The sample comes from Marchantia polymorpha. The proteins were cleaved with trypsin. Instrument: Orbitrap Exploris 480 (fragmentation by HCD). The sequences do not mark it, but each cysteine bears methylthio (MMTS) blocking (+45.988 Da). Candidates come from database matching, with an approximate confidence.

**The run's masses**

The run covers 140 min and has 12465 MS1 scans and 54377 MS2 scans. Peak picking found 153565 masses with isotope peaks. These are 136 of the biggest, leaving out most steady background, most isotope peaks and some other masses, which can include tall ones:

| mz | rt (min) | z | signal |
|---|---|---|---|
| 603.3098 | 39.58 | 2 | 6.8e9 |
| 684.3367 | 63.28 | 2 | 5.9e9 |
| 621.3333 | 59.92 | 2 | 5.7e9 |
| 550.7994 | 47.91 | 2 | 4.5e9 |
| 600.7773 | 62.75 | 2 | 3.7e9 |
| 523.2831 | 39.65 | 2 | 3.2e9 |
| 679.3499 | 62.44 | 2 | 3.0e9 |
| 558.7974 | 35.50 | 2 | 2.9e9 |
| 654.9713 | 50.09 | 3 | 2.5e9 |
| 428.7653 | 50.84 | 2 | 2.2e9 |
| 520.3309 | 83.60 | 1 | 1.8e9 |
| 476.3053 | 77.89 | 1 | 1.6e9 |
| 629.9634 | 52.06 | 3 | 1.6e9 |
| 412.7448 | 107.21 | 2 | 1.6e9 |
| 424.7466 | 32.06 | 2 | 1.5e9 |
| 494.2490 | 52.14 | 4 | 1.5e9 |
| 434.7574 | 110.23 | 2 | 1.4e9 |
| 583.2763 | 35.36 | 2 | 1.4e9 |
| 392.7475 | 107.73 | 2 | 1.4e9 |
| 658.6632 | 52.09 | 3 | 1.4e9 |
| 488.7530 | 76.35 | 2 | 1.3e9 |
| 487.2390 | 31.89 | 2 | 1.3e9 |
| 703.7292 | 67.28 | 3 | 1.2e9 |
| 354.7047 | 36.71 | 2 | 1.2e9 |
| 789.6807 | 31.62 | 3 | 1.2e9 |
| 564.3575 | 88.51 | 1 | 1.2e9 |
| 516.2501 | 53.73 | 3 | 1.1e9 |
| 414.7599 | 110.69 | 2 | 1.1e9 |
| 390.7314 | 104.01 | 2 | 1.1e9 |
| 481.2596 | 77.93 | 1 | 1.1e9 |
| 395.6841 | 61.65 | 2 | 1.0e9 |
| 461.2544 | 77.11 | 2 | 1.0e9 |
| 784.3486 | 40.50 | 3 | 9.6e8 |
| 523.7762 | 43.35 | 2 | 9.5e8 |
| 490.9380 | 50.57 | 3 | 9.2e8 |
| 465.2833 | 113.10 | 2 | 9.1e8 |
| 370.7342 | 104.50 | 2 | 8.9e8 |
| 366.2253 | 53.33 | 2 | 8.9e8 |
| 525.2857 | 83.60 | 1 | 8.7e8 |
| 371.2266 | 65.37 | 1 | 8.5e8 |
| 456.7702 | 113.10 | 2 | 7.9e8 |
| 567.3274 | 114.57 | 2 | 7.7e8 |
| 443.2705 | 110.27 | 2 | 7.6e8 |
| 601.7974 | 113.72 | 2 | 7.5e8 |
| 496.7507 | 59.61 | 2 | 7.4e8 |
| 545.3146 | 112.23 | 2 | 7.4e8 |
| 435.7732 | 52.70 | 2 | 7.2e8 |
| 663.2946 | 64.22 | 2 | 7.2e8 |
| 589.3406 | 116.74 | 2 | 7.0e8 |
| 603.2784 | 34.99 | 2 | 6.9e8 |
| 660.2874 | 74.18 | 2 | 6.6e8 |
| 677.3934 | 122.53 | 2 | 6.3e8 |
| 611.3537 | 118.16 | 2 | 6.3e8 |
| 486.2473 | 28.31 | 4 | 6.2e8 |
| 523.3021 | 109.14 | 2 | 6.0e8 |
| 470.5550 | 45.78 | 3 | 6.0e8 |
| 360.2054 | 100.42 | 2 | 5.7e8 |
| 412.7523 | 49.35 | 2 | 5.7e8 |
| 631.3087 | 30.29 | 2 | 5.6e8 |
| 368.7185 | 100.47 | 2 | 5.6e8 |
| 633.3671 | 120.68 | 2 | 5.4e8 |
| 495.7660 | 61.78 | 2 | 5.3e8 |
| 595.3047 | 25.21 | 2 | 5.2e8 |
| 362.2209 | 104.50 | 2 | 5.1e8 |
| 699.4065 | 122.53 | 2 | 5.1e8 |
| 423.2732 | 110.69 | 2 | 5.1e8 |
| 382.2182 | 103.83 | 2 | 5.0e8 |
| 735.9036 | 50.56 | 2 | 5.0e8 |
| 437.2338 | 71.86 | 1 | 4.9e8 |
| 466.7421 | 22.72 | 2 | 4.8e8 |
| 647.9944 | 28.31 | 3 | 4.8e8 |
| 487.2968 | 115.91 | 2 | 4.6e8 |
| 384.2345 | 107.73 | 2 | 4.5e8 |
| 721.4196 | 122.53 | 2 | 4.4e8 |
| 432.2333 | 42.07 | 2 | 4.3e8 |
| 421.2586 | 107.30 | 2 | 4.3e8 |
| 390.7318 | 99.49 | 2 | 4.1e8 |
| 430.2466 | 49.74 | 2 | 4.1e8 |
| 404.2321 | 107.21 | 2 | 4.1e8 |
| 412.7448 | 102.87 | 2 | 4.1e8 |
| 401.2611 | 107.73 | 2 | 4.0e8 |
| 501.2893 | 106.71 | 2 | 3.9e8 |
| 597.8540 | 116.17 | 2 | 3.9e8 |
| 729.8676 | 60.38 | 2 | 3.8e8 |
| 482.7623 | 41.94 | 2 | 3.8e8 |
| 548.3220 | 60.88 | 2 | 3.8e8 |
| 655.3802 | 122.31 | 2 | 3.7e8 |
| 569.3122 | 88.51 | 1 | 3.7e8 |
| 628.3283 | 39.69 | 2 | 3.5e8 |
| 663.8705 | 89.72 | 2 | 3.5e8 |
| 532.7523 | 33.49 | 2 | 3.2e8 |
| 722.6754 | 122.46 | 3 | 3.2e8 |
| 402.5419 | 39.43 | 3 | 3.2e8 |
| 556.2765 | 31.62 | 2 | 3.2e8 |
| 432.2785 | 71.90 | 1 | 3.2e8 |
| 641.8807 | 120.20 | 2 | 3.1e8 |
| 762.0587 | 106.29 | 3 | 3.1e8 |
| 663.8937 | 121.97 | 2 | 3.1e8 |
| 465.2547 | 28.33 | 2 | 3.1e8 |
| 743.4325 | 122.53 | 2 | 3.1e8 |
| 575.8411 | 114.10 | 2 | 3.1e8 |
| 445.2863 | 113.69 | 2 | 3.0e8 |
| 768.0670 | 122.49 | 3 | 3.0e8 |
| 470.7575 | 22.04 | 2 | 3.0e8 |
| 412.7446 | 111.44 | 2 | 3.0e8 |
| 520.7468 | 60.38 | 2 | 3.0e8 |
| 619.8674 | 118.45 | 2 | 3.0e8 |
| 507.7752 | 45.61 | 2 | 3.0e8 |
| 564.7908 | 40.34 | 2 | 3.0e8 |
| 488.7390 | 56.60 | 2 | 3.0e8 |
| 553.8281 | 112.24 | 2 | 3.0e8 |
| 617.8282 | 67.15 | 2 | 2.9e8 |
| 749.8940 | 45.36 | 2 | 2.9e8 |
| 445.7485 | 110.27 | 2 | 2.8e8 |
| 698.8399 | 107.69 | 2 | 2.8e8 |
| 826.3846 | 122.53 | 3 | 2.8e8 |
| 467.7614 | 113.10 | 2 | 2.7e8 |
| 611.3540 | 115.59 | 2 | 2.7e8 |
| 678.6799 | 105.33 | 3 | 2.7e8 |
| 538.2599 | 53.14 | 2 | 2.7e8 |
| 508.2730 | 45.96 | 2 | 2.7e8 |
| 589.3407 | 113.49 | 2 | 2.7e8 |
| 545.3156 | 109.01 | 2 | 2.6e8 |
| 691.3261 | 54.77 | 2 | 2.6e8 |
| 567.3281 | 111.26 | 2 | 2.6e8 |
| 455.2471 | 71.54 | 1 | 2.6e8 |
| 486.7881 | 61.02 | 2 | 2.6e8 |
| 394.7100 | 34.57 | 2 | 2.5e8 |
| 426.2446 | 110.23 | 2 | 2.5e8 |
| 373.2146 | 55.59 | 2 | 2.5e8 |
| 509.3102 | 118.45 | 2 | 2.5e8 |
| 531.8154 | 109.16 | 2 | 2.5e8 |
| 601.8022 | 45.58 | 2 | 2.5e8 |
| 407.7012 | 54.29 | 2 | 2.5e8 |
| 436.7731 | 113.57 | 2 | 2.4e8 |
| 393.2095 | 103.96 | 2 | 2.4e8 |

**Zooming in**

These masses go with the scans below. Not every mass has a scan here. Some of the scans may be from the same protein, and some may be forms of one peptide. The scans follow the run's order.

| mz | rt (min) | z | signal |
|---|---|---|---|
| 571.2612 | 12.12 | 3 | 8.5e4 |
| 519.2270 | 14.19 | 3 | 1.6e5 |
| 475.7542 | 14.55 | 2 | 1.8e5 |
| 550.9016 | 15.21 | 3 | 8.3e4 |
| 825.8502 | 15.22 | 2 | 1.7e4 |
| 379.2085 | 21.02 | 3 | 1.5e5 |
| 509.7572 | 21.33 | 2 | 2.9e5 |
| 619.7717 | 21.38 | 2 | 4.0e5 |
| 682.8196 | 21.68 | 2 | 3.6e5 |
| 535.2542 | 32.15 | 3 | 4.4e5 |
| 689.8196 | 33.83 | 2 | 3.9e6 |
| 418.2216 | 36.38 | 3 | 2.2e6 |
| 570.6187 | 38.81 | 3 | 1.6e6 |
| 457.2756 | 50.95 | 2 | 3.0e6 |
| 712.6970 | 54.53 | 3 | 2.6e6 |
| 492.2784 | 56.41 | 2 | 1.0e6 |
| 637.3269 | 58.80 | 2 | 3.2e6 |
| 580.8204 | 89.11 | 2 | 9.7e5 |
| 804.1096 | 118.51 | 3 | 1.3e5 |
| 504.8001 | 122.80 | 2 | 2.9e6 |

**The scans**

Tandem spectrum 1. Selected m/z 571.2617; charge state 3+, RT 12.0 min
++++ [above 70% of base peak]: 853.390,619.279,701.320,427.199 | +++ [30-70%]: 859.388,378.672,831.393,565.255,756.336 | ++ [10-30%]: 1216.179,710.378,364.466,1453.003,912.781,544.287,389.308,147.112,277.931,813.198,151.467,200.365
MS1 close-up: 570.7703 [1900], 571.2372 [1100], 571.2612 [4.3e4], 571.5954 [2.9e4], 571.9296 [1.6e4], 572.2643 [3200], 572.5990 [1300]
Proposed peptide: RVDSNEASPHNSNER 0.90
Peaks accounted for:
853.390: y7
619.279: y5
701.320: b6
427.199: y7²⁺
859.388: b8
378.672: y6²⁺
831.393: a8
565.255: parent-H2O³⁺
756.336: y6

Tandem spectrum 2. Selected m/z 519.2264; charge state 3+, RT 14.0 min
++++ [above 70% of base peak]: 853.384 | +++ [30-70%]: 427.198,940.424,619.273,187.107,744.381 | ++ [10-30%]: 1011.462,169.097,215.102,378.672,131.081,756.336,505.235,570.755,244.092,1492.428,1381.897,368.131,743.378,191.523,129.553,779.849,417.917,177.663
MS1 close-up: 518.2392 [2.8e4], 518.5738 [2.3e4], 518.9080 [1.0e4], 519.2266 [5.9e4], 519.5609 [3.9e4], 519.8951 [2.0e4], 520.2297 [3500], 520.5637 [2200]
Compared with scan 1, the neutral mass is about 156.11 Da lighter. Shared peaks include that scan's y5, y6, y6²⁺, y7 and y7²⁺.
Proposed peptide: VDSNEASPHNSNER 0.99
Peaks accounted for:
853.384: y7
427.198: y7²⁺
940.424: y8
619.273: y5
187.107: a2
1011.462: y9
215.102: b2
378.672: y6²⁺
756.336: y6
505.235: y4
570.755: y10²⁺
244.092: int NE

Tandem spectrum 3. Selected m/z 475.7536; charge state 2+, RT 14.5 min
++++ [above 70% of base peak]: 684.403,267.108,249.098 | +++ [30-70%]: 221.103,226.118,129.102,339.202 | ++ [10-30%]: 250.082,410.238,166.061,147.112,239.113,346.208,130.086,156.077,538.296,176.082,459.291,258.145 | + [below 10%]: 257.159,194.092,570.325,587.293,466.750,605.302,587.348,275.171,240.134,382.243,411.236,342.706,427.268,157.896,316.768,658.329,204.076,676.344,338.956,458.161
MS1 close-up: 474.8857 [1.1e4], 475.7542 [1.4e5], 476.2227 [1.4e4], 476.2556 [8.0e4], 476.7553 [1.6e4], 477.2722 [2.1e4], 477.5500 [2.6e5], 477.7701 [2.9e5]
Proposed peptide: EHPQLAQK 0.99
Peaks accounted for:
684.403: y6
267.108: b2
249.098: b2-H2O
226.118: int PQ
129.102: y1-H2O
339.202: int PQL
410.238: int PQLA
147.112: y1
239.113: a2
346.208: y3
130.086: y1-NH3
538.296: int PQLAQ
459.291: y4
258.145: y2-NH3
257.159: y2-H2O
570.325: y5-NH3
587.293: b5-H2O
466.750: parent-H2O²⁺
605.302: b5
587.348: y5
275.171: y2
411.236: y7²⁺
342.706: y6²⁺
658.329: b6-H2O
676.344: b6

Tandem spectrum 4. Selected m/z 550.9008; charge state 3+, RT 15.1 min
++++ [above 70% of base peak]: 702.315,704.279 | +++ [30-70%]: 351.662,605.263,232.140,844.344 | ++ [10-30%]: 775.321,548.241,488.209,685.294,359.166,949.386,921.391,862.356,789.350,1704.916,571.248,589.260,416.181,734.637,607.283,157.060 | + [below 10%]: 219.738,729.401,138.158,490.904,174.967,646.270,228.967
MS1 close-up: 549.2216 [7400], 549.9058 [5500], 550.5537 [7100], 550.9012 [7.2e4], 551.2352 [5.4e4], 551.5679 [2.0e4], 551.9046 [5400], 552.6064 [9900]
Proposed peptide: RSDETDASSPGNSDGR 0.99
Peaks accounted for:
702.315: y7
704.279: b6
351.662: y7²⁺
605.263: y6
232.140: y2
844.344: b8-H2O
775.321: b7
548.241: y5
488.209: b4
685.294: y7-NH3
359.166: b3
949.386: b9
921.391: a9
862.356: b8
789.350: y8
571.248: b5-H2O
589.260: b5

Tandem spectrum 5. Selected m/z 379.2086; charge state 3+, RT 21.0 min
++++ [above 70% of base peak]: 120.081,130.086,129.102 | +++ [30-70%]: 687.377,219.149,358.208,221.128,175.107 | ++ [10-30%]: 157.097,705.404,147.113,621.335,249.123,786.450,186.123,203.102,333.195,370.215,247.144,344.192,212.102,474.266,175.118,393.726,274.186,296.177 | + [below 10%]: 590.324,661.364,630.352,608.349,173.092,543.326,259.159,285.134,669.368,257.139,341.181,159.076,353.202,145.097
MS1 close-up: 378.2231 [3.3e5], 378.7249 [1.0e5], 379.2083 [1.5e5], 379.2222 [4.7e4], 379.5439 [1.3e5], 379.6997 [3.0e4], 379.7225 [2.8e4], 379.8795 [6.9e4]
Proposed peptide: TTFVGSGKPNK 0.99
Peaks accounted for:
120.081: F immonium
130.086: y1-NH3
129.102: y1-H2O
687.377: y7
219.149: int FV-CO
358.208: y3
221.128: int TF-CO
175.107: a2
157.097: int VG
147.113: y1
249.123: int TF
786.450: y8
186.123: int GK
203.102: b2
247.144: int FV
344.192: y7²⁺
212.102: int PN
393.726: y8²⁺
630.352: y6
543.326: y5
669.368: y7-H2O
341.181: y3-NH3

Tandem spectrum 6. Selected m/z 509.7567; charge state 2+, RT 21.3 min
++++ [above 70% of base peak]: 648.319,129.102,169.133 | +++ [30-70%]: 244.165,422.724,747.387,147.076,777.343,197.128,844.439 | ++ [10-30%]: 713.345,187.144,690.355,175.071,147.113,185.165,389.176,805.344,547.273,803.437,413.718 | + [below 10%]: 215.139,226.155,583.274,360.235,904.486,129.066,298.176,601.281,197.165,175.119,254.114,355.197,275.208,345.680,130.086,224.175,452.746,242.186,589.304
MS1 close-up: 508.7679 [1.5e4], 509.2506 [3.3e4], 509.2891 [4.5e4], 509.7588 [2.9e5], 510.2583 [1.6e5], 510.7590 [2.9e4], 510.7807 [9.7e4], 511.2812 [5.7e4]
Proposed peptide: SSPVTSSEPK 0.99
Peaks accounted for:
648.319: y6
129.102: y1-H2O
169.133: int PV-CO
244.165: y2
422.724: y8²⁺
747.387: y7
147.076: a2
197.128: int PV
844.439: y8
175.071: b2
147.113: y1
547.273: y5
413.718: y8-H2O²⁺
226.155: y2-H2O
298.176: int PVT
601.281: int PVTSSE
254.114: b3-H2O
355.197: y3-H2O
130.086: y1-NH3

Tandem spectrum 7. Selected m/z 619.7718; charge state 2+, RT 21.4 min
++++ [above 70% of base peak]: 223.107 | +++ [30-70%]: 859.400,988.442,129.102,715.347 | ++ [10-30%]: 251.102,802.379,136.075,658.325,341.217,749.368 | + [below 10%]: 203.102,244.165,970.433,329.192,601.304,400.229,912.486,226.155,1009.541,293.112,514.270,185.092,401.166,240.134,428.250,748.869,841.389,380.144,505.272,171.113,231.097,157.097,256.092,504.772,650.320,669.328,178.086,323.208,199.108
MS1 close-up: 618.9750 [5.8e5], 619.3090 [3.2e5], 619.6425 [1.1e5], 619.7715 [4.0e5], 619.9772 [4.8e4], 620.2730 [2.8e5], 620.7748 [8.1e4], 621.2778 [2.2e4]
Proposed peptide: SYEGSGGSNAGPR 0.99
Peaks accounted for:
223.107: a2
859.400: y10
988.442: y11
715.347: y8
251.102: b2
802.379: y9
136.075: Y immonium
658.325: y7
970.433: y11-H2O
329.192: y3
601.304: y6
400.229: y4
293.112: int YE
514.270: y5
841.389: y10-H2O
380.144: b3

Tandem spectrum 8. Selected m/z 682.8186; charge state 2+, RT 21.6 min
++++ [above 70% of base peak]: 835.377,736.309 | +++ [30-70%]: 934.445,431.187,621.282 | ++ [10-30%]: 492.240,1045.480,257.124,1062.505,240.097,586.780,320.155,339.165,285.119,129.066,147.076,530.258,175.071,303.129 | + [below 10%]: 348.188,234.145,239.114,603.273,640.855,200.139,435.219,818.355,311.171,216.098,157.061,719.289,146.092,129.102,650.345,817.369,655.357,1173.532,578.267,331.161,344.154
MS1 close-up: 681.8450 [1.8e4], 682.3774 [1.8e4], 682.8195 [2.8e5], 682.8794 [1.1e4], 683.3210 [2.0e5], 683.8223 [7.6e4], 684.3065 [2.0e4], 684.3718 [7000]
Proposed peptide: SSQQVVDEGSNSK 0.99
Peaks accounted for:
835.377: y8
736.309: y7
934.445: y9
431.187: b4
621.282: y6
492.240: y5
1045.480: y10-NH3
257.124: int QQ
1062.505: y10
586.780: y11-H2O²⁺
285.119: b3-H2O
147.076: a2
530.258: b5
175.071: b2
303.129: b3
348.188: y3
234.145: y2
603.273: y6-H2O
435.219: y4
818.355: y8-NH3
216.098: int SQ
157.061: b2-H2O
719.289: y7-NH3
129.102: y1-H2O
817.369: y8-H2O
1173.532: y11-NH3
331.161: y3-NH3
344.154: int SQQ

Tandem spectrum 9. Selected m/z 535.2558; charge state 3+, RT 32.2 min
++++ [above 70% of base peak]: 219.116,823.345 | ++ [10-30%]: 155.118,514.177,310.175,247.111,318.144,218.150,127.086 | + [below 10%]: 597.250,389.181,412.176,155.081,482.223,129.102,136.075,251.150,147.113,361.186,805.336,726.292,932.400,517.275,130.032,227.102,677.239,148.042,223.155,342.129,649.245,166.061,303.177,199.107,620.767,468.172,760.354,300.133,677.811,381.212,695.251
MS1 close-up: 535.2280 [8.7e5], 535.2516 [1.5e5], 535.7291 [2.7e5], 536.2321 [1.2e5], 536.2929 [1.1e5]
Proposed peptide: LHIGGNHDDQVDAGR 0.90
Peaks accounted for:
251.150: b2
517.275: y5
223.155: a2
303.177: y3
620.767: y12²⁺
760.354: y7
677.811: b13-H2O²⁺
Looks chimeric with: M(+15.99)VPEDGDYK [z=2] - y1 147.113, b2 247.111, y2 310.175, y4 482.223, y5 597.250, y6 726.292, y7 823.345

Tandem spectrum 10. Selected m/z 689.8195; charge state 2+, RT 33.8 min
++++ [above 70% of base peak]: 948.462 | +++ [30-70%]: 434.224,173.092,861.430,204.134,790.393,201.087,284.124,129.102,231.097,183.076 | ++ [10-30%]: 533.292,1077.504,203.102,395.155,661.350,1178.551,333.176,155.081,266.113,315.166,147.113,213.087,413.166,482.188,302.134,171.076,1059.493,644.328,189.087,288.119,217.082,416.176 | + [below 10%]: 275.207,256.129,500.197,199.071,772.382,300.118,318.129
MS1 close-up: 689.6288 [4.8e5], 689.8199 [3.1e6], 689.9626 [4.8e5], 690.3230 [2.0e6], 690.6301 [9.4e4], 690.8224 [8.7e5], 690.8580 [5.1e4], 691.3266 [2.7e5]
Proposed peptide: EATESAEQVTEGK 0.99
Peaks accounted for:
948.462: y9
434.224: y4
173.092: a2
861.430: y8
204.134: y2
790.393: y7
201.087: b2
284.124: b3-H2O
129.102: y1-H2O
231.097: int TE
183.076: b2-H2O
533.292: y5
1077.504: y10
203.102: int TE-CO
661.350: y6
1178.551: y11
333.176: y3
315.166: y3-H2O
147.113: y1
213.087: int TE-H2O
413.166: b4-H2O
302.134: b3
1059.493: y10-H2O
644.328: y6-NH3
189.087: int ES-CO
288.119: int ESA
217.082: int ES
416.176: int SAEQ
500.197: b5-H2O
199.071: int ES-H2O
772.382: y7-H2O
300.118: int TES-H2O
318.129: int TES

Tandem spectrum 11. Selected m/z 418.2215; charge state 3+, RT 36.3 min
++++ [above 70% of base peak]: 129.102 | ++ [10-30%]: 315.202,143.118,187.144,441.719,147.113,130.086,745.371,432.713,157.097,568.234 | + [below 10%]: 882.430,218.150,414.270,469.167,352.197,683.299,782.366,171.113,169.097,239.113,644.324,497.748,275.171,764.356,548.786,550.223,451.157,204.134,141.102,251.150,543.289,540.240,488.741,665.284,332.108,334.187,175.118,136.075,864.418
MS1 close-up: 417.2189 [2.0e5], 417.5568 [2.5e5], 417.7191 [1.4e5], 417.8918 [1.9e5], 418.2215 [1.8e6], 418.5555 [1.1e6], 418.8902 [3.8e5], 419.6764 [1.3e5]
Proposed peptide: GVTIHTDDVPAK 0.99
Peaks accounted for:
129.102: a2
315.202: y3
441.719: y8²⁺
147.113: y1
130.086: y1-NH3
745.371: y7
432.713: y8-H2O²⁺
157.097: b2
882.430: y8
218.150: y2
414.270: y4
469.167: int HTDD
352.197: int TIH
169.097: int PA
239.113: int HT
644.324: y6
548.786: y10²⁺
141.102: int PA-CO
251.150: int IH
332.108: int TDD
334.187: int TIH-H2O
864.418: y8-H2O

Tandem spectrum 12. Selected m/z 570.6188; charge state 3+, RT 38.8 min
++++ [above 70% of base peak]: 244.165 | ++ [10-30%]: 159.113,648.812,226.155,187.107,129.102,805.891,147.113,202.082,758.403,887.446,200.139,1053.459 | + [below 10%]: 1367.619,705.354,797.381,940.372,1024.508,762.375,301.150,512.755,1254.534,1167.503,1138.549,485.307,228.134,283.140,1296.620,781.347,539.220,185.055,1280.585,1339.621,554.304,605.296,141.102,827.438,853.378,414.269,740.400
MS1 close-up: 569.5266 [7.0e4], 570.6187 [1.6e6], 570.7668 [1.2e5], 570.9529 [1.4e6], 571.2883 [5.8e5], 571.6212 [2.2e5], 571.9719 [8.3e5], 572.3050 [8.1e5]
Proposed peptide: VSNLSANHESGEAGLPK 0.99
Peaks accounted for:
244.165: y2
159.113: a2
648.812: y13²⁺
226.155: y2-H2O
187.107: b2
129.102: y1-H2O
805.891: y16²⁺
147.113: y1
202.082: int SN
758.403: y8
887.446: y9
200.139: int NL-CO
705.354: y14²⁺
797.381: y16-NH3²⁺
1024.508: y10
762.375: y15²⁺
301.150: b3
512.755: y10²⁺
1138.549: y11
485.307: y5
228.134: int NL
283.140: b3-H2O
1296.620: y13
605.296: y12²⁺
414.269: y4
740.400: y8-H2O

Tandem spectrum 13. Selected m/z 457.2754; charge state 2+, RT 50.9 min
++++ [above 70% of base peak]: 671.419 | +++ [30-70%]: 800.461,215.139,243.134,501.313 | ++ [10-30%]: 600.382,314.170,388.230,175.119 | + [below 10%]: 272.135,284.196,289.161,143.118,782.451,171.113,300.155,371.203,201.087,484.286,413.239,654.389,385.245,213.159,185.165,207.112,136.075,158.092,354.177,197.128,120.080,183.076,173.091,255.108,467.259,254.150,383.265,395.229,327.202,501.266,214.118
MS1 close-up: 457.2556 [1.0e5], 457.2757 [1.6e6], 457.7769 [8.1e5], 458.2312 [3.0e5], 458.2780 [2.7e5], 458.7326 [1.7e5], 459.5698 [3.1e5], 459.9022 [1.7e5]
Proposed peptide: IEAVLVNR 0.99
Peaks accounted for:
671.419: y6
800.461: y7
215.139: a2
243.134: b2
501.313: y4
600.382: y5
314.170: b3
388.230: y3
175.119: y1
272.135: y2-NH3
284.196: int AVL
289.161: y2
143.118: int AV-CO
782.451: y7-H2O
171.113: int AV
300.155: int EAV
371.203: y3-NH3
201.087: int EA
484.286: y4-NH3
413.239: b4
654.389: y6-NH3
385.245: a4
213.159: int VL
185.165: int VL-CO
158.092: y1-NH3
183.076: int EA-H2O
173.091: int EA-CO
383.265: int AVLV
395.229: b4-H2O
327.202: int LVN
214.118: int VN

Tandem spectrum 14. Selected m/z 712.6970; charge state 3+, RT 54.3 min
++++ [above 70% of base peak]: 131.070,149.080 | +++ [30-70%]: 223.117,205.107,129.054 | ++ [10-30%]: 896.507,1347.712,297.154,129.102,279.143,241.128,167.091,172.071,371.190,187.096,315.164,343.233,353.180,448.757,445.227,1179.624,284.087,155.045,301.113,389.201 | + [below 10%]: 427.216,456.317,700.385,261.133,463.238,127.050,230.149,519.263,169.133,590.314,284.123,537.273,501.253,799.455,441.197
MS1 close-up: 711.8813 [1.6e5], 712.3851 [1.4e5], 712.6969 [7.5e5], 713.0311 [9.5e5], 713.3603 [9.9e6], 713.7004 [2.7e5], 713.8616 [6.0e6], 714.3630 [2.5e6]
Proposed peptide: GNEASTTKPAPGEPVEDLPVK 0.90
Peaks accounted for:
896.507: y8
1347.712: y13
129.102: y1-H2O
172.071: b2
343.233: y3
448.757: y8²⁺
1179.624: y11
284.087: b3-NH3
155.045: b2-NH3
301.113: b3
456.317: y4
700.385: y6
590.314: y11²⁺
284.123: int PGE
799.455: y7
441.197: int PVED

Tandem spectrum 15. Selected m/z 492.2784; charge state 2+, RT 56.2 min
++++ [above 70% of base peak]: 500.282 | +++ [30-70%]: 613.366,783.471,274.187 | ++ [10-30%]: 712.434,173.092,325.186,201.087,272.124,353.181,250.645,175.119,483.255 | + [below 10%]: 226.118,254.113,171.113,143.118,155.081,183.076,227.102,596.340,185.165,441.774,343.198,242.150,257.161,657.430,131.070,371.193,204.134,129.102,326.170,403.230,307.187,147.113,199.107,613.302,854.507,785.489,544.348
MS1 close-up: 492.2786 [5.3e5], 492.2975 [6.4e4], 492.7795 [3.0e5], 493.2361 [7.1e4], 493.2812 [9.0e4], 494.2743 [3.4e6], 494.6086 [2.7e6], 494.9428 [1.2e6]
Proposed peptide: EAAVLPEVR 0.99
Peaks accounted for:
500.282: y4
613.366: y5
783.471: y7
274.187: y2
712.434: y6
173.092: a2
201.087: b2
272.124: b3
353.181: b4-H2O
250.645: y4²⁺
175.119: y1
483.255: y4-NH3
254.113: b3-H2O
171.113: int AV
143.118: int AV-CO
183.076: b2-H2O
227.102: int PE
596.340: y5-NH3
343.198: a4
242.150: int AAV
257.161: y2-NH3
371.193: b4
326.170: int PEV
403.230: y3
307.187: y5²⁺
199.107: int PE-CO
854.507: y8

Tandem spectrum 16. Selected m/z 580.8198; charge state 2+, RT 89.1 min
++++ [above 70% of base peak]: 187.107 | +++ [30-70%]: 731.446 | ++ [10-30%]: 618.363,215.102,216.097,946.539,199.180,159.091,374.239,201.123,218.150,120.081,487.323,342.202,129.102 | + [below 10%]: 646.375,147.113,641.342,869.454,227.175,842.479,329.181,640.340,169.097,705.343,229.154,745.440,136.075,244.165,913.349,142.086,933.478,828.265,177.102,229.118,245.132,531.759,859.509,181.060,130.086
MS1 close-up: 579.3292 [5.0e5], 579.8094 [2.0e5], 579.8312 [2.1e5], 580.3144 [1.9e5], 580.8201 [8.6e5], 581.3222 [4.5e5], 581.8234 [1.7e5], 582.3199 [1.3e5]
Proposed peptide: DVSQIMLGVAK 0.99
Peaks accounted for:
187.107: a2
731.446: y7
618.363: y6
215.102: b2
216.097: int SQ
946.539: y9
374.239: y4
201.123: y2-NH3
218.150: y2
487.323: y5
129.102: y1-H2O
147.113: y1
842.479: y8-NH3
329.181: int SQI
244.165: y5²⁺
245.132: int IM
859.509: y8
130.086: y1-NH3

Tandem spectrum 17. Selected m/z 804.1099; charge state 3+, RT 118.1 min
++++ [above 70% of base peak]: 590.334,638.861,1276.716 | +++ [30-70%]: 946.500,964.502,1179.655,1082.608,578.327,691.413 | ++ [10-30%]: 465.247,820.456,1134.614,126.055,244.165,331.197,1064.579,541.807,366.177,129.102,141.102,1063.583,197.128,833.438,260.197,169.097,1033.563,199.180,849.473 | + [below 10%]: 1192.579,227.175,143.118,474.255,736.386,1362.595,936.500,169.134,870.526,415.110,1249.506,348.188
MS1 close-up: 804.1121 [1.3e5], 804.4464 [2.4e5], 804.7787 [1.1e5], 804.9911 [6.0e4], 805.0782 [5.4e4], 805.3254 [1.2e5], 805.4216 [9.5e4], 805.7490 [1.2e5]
Proposed peptide: LHDVLLESGVAPPPDLLAEISPK 0.99
Peaks accounted for:
590.334: y11²⁺
638.861: y12²⁺
1276.716: y12
946.500: b9-H2O
964.502: b9
1179.655: y11
1082.608: y10
578.327: b5
691.413: b6
465.247: b4
820.456: b7
1134.614: b11
244.165: y2
331.197: y3
1064.579: b10 M+1
541.807: y10²⁺
366.177: b3
129.102: y1-H2O
141.102: int AP-CO
1063.583: b10
169.097: int AP
199.180: int LL-CO
227.175: int LL
870.526: y8

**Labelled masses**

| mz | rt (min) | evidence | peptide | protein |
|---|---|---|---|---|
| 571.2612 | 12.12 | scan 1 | RVDSNEASPHNSNER | non-specific serine/threonine protein kinase (A0A2R6WL05) |
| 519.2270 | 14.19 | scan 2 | VDSNEASPHNSNER | non-specific serine/threonine protein kinase (A0A2R6WL05) |
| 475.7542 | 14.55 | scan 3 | EHPQLAQK | non-specific serine/threonine protein kinase (A0A2R6WL05) |
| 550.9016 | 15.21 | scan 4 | RSDETDASSPGNSDGR | non-specific serine/threonine protein kinase (A0A2R6WL05) |
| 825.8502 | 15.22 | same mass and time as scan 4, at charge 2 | RSDETDASSPGNSDGR | non-specific serine/threonine protein kinase (A0A2R6WL05) |
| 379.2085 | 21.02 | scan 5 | TTFVGSGKPNK | Uncharacterized protein (A0AAF6BBR9) |
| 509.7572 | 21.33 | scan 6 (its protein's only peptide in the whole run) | SSPVTSSEPK | non-specific serine/threonine protein kinase (A0AAF6BT41) (rests on one peptide) |
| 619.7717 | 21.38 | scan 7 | SYEGSGGSNAGPR | non-specific serine/threonine protein kinase (A0A2R6WL05) |
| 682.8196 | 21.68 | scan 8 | SSQQVVDEGSNSK | non-specific serine/threonine protein kinase (A0A2R6WL05) |
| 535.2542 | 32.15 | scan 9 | LHIGGNHDDQVDAGR | non-specific serine/threonine protein kinase (A0A2R6WL05) |
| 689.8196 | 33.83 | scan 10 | EATESAEQVTEGK | Nucleolar complex-associated protein 3 N-terminal domain-containing protein (A0A176W5M6) |
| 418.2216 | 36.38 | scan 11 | GVTIHTDDVPAK | Nucleolar complex-associated protein 3 N-terminal domain-containing protein (A0A176W5M6) |
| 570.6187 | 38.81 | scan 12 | VSNLSANHESGEAGLPK | non-specific serine/threonine protein kinase (A0A2R6WL05) |
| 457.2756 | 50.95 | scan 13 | IEAVLVNR | non-specific serine/threonine protein kinase (A0A2R6WL05) |
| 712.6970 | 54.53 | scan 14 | GNEASTTKPAPGEPVEDLPVK | Nucleolar complex-associated protein 3 N-terminal domain-containing protein (A0A176W5M6) |
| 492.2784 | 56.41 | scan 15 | EAAVLPEVR | Nucleolar complex-associated protein 3 N-terminal domain-containing protein (A0A176W5M6) |
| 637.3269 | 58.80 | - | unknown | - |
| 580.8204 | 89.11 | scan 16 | DVSQIMLGVAK | non-specific serine/threonine protein kinase (A0A2R6WL05) |
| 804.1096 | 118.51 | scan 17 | LHDVLLESGVAPPPDLLAEISPK | non-specific serine/threonine protein kinase (A0A2R6WL05) |
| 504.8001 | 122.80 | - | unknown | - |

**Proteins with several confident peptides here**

- Scans 1, 2, 3, 4, 7, 8, 9, 12, 13, 16 and 17: 11 peptides of non-specific serine/threonine protein kinase (MARPO_0079s0050, A0A2R6WL05). These scans cover residues 8-22, 28-40, 259-266, 279-295, 539-580, 623-635, 745-759 and 806-821 of its 1180 residues.
- Scans 10, 11, 14 and 15: 4 peptides of Nucleolar complex-associated protein 3 N-terminal domain-containing protein (AXG93_2490s1290, A0A176W5M6). These scans cover residues 98-118, 152-176 and 486-494 of its 1140 residues.